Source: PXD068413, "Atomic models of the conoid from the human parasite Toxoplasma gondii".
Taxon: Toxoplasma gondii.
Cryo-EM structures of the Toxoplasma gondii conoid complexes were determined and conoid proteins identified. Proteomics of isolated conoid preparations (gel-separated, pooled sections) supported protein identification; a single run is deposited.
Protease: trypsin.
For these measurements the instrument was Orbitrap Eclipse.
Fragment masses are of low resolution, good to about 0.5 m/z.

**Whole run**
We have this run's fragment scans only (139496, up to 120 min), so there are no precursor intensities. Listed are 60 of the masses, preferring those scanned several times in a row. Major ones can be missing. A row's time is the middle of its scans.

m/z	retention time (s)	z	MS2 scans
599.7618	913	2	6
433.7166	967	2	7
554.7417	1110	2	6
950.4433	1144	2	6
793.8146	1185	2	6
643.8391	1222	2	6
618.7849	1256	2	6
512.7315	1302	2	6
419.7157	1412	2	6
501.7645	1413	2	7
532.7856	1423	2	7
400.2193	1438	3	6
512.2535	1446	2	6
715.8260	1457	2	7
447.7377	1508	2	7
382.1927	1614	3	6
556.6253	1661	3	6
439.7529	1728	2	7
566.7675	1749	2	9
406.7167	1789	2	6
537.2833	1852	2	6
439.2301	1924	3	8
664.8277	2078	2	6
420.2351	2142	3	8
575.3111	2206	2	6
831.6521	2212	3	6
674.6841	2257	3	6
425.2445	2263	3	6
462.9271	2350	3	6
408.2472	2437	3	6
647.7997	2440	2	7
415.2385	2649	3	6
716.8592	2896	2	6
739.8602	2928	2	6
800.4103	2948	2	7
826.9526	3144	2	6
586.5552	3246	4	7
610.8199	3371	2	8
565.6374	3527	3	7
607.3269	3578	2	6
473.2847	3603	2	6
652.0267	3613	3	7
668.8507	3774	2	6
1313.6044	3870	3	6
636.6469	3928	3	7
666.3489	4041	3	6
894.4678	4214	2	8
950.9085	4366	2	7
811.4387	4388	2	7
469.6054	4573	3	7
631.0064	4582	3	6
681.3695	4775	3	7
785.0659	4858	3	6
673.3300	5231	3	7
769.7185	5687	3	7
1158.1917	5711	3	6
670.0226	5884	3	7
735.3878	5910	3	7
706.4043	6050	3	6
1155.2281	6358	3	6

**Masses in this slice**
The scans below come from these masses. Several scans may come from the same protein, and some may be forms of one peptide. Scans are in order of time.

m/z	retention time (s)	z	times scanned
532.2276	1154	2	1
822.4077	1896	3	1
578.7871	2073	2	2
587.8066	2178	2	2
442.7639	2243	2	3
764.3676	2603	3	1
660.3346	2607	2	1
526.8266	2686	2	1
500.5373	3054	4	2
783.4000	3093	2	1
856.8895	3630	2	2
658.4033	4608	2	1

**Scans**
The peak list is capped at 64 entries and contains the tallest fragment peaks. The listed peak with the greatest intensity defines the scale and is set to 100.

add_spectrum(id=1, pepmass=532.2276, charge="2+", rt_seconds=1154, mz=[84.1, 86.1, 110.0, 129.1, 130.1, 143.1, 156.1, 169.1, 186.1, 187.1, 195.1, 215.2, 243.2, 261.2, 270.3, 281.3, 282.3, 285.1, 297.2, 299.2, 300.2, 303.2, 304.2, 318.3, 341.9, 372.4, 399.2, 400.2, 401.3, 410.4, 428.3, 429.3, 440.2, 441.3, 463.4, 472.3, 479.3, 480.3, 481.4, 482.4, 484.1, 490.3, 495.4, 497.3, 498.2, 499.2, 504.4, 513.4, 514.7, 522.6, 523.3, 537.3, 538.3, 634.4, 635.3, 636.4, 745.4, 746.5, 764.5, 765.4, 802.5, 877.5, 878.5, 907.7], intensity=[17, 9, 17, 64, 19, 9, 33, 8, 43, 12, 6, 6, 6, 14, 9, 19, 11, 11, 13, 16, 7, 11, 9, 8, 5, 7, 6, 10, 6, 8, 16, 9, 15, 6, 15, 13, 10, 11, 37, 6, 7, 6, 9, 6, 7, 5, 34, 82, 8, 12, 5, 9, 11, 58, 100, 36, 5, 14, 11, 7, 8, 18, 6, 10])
Fragment assignments: no assignments
Shortlist: no confident match

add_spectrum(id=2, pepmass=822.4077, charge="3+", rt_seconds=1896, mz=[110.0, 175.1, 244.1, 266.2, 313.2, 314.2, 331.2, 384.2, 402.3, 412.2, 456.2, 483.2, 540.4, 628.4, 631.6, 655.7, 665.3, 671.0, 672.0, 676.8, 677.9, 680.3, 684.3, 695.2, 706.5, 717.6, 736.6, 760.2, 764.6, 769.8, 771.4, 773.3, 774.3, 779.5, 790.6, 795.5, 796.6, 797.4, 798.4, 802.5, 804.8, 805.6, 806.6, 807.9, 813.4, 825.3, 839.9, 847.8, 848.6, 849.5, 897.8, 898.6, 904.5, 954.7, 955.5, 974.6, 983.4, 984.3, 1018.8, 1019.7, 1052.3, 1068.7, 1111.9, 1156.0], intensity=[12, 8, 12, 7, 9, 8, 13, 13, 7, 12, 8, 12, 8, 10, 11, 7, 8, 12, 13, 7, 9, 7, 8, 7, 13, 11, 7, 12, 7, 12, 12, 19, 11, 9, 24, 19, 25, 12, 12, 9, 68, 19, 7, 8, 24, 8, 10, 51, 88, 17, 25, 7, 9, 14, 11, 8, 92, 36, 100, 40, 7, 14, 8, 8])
Fragment assignments: 1018.8 [y21++] | 983.4 [y20++] | 804.8 [y16++] | 847.8 [y17++] | 897.8 [y18++] | 795.5 [y16-H2O++] | 954.7 [y19++] | 706.5 [y14++] | 331.2 [b4+] | 671.0 [y13++] | 483.2 [b6-H2O+] | 771.4 [b9+] | 412.2 [b5-H2O+] | 244.1 [b3+] | 313.2 [b4-H2O+] | 175.1 [y1+] | 1111.9 [y23++] | 540.4 [b7-H2O+] | 898.6 [b21++] | 402.3 [a5+]
Shortlist:
* AGDSVAGNVSPVAPSPSSGTGQNRPR (highly likely, 90%)

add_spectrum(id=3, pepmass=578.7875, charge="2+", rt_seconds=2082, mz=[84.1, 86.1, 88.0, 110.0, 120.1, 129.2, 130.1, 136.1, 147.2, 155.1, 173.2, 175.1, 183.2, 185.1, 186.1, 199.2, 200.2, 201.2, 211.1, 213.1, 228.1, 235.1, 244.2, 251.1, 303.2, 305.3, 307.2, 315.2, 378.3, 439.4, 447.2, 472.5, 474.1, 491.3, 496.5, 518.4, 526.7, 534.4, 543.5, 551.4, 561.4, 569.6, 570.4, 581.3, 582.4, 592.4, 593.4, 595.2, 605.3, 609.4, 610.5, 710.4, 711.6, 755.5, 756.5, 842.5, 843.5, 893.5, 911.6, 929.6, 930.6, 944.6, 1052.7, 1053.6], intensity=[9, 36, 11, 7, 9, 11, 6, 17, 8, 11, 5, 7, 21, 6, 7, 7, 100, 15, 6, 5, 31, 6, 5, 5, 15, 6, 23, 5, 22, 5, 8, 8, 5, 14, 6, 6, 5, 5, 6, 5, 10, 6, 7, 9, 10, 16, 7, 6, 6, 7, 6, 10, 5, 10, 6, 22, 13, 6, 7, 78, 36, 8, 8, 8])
Fragment assignments: 200.2 [a2+] | 929.6 [y8+] | 86.1 [immonium L/I] | 930.6 [y8+ 13C] | 228.1 [b2+] | 307.2 [y2+] | 378.3 [y3+] | 842.5 [y7+] | 136.1 [immonium Y] | 592.4 [y5+] | 491.3 [y4+] | 843.5 [y7+ 13C] | 129.2 [y1-H2O+] | 755.5 [y6+] | 147.2 [y1+] | 911.6 [y8-H2O+] | 593.4 [y5+ 13C] | 756.5 [y6+ 13C] | 315.2 [b3+]
Shortlist:
* NLSSYTLAC[Carbamidomethyl]K (almost certain, 99%)

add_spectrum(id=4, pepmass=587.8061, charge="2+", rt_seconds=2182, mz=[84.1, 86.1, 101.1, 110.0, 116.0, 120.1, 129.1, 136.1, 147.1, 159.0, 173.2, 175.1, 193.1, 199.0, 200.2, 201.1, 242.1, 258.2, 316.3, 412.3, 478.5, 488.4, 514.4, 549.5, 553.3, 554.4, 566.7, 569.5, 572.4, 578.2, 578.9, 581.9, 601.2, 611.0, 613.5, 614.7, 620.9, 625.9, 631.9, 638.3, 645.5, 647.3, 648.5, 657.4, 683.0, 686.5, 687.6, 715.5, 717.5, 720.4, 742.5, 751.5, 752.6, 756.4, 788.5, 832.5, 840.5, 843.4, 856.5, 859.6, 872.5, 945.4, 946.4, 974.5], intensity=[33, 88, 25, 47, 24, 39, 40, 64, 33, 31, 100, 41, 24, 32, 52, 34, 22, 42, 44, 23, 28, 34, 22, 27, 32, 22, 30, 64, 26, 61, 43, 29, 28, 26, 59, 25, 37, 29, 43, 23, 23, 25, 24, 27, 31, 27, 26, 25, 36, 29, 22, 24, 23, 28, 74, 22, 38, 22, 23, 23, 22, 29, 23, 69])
Fragment assignments: 173.2 [a2+] | 86.1 [immonium L/I] | 788.5 [y7+] | 974.5 [y9+] | 316.3 [b3+] | 578.9 [precursor-H2O++] | 175.1 [y1+] | 717.5 [y6+] | 488.4 [y4+] | 859.6 [y8+]
Shortlist:
* SLDAATQELAR (almost certain, 99%)

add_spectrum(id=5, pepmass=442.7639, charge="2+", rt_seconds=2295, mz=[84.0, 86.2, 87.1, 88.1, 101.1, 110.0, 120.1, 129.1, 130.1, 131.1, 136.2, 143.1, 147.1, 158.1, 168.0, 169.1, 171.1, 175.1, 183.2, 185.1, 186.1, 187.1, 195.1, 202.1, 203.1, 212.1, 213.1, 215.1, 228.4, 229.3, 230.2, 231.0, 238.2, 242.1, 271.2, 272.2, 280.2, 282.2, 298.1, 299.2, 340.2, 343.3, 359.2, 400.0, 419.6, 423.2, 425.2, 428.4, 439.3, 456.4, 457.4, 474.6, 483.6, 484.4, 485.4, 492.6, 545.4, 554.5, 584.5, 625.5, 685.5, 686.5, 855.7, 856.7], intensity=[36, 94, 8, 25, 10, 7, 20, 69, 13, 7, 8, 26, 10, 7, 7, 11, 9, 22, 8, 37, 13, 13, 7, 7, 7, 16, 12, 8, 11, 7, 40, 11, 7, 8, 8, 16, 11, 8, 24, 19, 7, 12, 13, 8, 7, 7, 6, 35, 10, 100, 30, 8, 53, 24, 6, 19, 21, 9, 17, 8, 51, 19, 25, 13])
Fragment assignments: no assignments
Shortlist: no confident match

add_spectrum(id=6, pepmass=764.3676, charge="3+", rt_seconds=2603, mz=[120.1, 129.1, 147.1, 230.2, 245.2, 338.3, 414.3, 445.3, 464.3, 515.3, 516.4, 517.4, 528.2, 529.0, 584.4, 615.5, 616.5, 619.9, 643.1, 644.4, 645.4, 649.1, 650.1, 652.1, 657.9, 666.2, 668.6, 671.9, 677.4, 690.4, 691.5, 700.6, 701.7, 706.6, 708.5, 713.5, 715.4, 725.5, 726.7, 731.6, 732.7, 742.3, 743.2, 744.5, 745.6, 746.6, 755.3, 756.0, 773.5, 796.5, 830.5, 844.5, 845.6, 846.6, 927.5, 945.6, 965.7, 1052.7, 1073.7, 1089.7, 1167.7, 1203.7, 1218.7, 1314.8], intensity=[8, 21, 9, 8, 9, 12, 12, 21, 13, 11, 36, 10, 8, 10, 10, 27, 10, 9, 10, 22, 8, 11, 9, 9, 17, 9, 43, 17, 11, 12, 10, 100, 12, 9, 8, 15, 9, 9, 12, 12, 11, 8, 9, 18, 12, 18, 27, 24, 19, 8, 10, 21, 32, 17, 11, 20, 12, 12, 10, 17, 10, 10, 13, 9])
Fragment assignments: 516.4 [y5+] | 845.6 [y8+] | 615.5 [y6+] | 644.4 [b6+] | 445.3 [y4+] | 844.5 [b8+] | 945.6 [b9+] | 773.5 [b7+] | 744.5 [y7+] | 1089.7 [y10+] | 846.6 [y8+ 13C] | 1218.7 [y11+] | 414.3 [b4+] | 927.5 [b9-H2O+] | 515.3 [b5+] | 517.4 [y5+ 13C] | 616.5 [y6+ 13C] | 147.1 [y1+] | 645.4 [b6+ 13C]
Shortlist:
* KGEVTEEATQEDETEVAGQLK (almost certain, 99%)

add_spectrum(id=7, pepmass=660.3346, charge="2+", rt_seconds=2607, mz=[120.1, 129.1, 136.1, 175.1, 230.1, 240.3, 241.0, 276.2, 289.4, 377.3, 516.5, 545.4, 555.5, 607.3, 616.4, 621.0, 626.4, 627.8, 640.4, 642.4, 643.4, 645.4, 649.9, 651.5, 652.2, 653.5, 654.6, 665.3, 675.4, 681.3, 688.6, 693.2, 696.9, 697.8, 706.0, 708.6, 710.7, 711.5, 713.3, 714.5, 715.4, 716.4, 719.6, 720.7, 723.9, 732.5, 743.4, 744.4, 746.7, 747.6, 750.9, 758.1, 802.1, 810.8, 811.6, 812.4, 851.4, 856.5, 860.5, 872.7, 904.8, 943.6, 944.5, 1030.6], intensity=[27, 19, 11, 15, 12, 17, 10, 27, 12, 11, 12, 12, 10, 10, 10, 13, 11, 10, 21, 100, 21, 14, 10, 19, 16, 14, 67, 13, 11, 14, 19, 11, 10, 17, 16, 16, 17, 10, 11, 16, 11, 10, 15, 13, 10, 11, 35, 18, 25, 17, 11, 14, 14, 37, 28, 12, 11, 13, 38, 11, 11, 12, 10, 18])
Fragment assignments: 642.4 [y6+] | 743.4 [y7+] | 276.2 [y2+] | 120.1 [immonium F] | 643.4 [y6+ 13C] | 651.5 [precursor-H2O++] | 744.4 [y7+ 13C] | 1030.6 [y10+] | 175.1 [y1+] | 856.5 [y8+] | 545.4 [y5+] | 943.6 [y9+] | 377.3 [b4+]
Shortlist:
* AAFSSLTPGPDTR (highly likely, 95%)

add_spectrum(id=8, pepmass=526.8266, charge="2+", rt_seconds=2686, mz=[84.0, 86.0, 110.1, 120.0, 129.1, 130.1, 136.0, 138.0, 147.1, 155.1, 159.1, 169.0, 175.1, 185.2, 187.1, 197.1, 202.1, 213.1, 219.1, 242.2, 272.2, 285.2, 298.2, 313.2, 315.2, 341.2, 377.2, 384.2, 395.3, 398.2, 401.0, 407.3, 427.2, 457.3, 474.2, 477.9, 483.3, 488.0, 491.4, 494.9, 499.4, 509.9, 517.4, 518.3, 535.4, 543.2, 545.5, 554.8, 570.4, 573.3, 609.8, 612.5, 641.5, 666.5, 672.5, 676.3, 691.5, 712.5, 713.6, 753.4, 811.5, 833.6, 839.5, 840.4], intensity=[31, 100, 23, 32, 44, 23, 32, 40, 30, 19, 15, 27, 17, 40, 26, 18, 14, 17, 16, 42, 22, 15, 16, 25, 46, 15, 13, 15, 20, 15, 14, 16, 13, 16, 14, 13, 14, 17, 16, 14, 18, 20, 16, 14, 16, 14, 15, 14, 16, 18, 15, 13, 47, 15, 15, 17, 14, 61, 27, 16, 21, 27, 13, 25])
Fragment assignments: 86.0 [immonium L/I] | 712.5 [y8+] | 641.5 [y7+] | 315.2 [y3+] | 129.1 [b2+] | 242.2 [b3+] | 147.1 [y1+] | 713.6 [y8+ 13C] | 313.2 [a4+] | 811.5 [y9+] | 499.4 [y5+] | 570.4 [y6+] | 491.4 [y11++] | 341.2 [b4+] | 483.3 [b6+]
Shortlist:
* AGLVAAAALPAK (almost certain, 99%)

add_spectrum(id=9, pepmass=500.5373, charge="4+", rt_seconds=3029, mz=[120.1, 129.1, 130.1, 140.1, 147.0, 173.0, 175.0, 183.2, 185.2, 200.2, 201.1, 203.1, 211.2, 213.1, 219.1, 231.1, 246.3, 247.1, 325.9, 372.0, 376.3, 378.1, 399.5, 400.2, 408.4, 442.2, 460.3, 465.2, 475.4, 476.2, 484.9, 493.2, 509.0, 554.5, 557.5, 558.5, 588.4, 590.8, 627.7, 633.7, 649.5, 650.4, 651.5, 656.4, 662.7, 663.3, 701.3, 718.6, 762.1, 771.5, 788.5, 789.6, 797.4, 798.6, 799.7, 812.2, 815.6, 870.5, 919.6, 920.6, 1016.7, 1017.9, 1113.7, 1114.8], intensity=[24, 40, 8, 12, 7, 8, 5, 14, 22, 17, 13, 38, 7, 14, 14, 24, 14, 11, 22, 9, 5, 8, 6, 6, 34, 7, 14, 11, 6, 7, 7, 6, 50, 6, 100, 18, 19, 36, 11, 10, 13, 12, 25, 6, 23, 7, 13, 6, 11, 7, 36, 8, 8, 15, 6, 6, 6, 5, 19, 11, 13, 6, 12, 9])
Fragment assignments: no assignments
Shortlist: unassigned

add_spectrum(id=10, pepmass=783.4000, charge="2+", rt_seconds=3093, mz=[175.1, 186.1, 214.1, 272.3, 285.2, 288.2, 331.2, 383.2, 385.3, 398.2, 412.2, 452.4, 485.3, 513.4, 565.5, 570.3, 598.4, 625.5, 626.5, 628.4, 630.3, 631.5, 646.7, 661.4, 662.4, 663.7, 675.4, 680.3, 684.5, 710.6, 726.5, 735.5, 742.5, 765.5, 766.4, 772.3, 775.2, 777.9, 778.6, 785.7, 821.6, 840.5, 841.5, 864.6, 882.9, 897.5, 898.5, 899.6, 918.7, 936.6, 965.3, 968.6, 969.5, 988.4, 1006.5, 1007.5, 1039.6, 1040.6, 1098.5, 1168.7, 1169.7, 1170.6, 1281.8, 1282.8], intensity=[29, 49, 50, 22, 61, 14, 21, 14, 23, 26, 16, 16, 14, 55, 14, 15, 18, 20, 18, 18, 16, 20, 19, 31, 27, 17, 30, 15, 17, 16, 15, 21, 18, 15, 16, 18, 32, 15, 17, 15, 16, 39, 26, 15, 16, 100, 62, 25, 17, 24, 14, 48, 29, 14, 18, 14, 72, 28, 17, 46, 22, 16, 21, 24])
Fragment assignments: 897.5 [y9+] | 1039.6 [y11+] | 898.5 [y9+ 13C] | 285.2 [b3+] | 513.4 [y5+] | 214.1 [b2+] | 186.1 [a2+] | 968.6 [y10+] | 1168.7 [y12+] | 840.5 [y8+] | 969.5 [y10+ 13C] | 175.1 [y1+] | 1040.6 [y11+ 13C] | 841.5 [y8+ 13C] | 398.2 [b4+] | 1169.7 [y12+ 13C] | 272.3 [y2+] | 1281.8 [y13+] | 598.4 [b6+] | 628.4 [y6+] | 570.3 [a6+] | 726.5 [y15++ or b8+]
Shortlist:
* NVAIEAAGPDDGLAPR (almost certain, 99%)

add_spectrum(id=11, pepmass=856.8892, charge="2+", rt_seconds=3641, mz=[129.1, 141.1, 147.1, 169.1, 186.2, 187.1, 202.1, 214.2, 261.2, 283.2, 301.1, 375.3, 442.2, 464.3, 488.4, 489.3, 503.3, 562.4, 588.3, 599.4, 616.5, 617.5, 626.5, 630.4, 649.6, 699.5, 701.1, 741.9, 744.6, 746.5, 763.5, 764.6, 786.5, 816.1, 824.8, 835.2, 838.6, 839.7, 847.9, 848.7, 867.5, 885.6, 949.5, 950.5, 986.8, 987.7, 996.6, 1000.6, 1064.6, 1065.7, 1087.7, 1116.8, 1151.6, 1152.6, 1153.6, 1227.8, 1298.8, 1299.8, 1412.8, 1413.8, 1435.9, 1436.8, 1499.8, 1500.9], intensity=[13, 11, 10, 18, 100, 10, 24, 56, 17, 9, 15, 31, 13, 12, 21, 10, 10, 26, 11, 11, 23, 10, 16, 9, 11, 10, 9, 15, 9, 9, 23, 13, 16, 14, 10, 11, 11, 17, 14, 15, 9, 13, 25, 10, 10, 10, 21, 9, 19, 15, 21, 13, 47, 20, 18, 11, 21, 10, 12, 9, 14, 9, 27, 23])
Fragment assignments: 186.2 [a2+] | 214.2 [b2+] | 1151.6 [y9+] | 375.3 [y3+] | 1499.8 [y12+] | 562.4 [b5+] | 949.5 [y7+] | 763.5 [y6+] | 616.5 [y5+] | 1500.9 [y12+ 13C] | 1298.8 [y10+] | 488.4 [y4+] | 1152.6 [y9+ 13C] | 1064.6 [y8+] | 261.2 [y2+] | 1065.7 [y8+ 13C] | 301.1 [b3+] | 847.9 [precursor-H2O++] | 764.6 [y6+ 13C] | 1412.8 [y11+] | 599.4 [y5-NH3+] | 617.5 [y5+ 13C] | 1299.8 [y10+ 13C] | 147.1 [y1+] | 283.2 [b3-H2O+] | 1413.8 [y11+ 13C] | 746.5 [b7-H2O+ or y6-NH3+]
Shortlist:
* NVSNFSDWM[Oxidation]QLNNK (almost certain, 99%)

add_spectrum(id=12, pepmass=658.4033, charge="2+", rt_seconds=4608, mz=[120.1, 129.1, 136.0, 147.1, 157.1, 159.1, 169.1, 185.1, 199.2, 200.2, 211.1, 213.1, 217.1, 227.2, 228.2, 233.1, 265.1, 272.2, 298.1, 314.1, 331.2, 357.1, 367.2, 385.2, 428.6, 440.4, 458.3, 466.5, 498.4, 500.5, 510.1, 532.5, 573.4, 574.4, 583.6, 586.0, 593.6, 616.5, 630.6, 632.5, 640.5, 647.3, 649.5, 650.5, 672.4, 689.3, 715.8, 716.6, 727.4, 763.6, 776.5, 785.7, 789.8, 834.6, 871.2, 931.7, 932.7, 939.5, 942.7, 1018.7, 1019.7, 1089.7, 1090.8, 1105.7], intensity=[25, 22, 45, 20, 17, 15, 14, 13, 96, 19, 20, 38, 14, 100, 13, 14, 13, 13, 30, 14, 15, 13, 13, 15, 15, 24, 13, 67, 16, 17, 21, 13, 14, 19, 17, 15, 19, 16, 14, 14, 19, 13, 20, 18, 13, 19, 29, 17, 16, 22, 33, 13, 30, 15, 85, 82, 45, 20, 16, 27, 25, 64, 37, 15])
Fragment assignments: 227.2 [b2+] | 199.2 [a2+] | 931.7 [y9+] | 466.5 [y9++] | 1089.7 [y11+] | 932.7 [y9+ 13C] | 1090.8 [y11+ 13C] | 298.1 [b3+] | 1018.7 [y10+] | 120.1 [immonium F] | 440.4 [y4-H2O+] | 763.6 [y7+] | 129.1 [y1-H2O+] | 510.1 [y10++] | 147.1 [y1+] | 939.5 [b10-H2O+] | 649.5 [precursor-H2O++] | 616.5 [y6+] | 834.6 [y8+] | 385.2 [b4+] | 458.3 [y4+] | 367.2 [b4-H2O+]
Shortlist:
* ILASPAFSAVVLK (almost certain, 99%)

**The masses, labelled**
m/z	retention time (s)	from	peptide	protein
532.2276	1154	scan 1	unlabelled	-
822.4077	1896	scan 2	AGDSVAGNVSPVAPSPSSGTGQNRPR	Uncharacterized protein (S8GKG9)
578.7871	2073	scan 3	NLSSYTLAC[Carbamidomethyl]K	FUN14 family protein (A0A125YM24)
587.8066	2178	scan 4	SLDAATQELAR	Uncharacterized protein (S8EX17)
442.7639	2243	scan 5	unlabelled	-
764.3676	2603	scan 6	KGEVTEEATQEDETEVAGQLK	Uncharacterized protein (A0A125YRP8)
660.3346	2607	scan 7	AAFSSLTPGPDTR	Uncharacterized protein (S8EX17)
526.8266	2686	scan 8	AGLVAAAALPAK	Uncharacterized protein (S8GH61)
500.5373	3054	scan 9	unlabelled	-
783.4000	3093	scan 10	NVAIEAAGPDDGLAPR	Uncharacterized protein (S8EX17)
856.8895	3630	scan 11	NVSNFSDWM[Oxidation]QLNNK	FUN14 family protein (A0A125YM24)
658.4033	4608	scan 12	ILASPAFSAVVLK	Uncharacterized protein (A0A125YRP8)

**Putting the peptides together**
- Scans 3 and 11: 2 peptides of FUN14 family protein (TGME49_311680, A0A125YM24). These scans cover residues 47-70 of its 184 residues.
- Scans 4, 7 and 10: 3 peptides of Uncharacterized protein (TGME49_223760, S8EX17). These scans cover residues 327-339, 681-696 and 1023-1033 of its 1588 residues.
- Scans 6 and 12: 2 peptides of Uncharacterized protein (TGME49_309390, A0A125YRP8). These scans cover residues 290-302 and 450-470 of its 494 residues.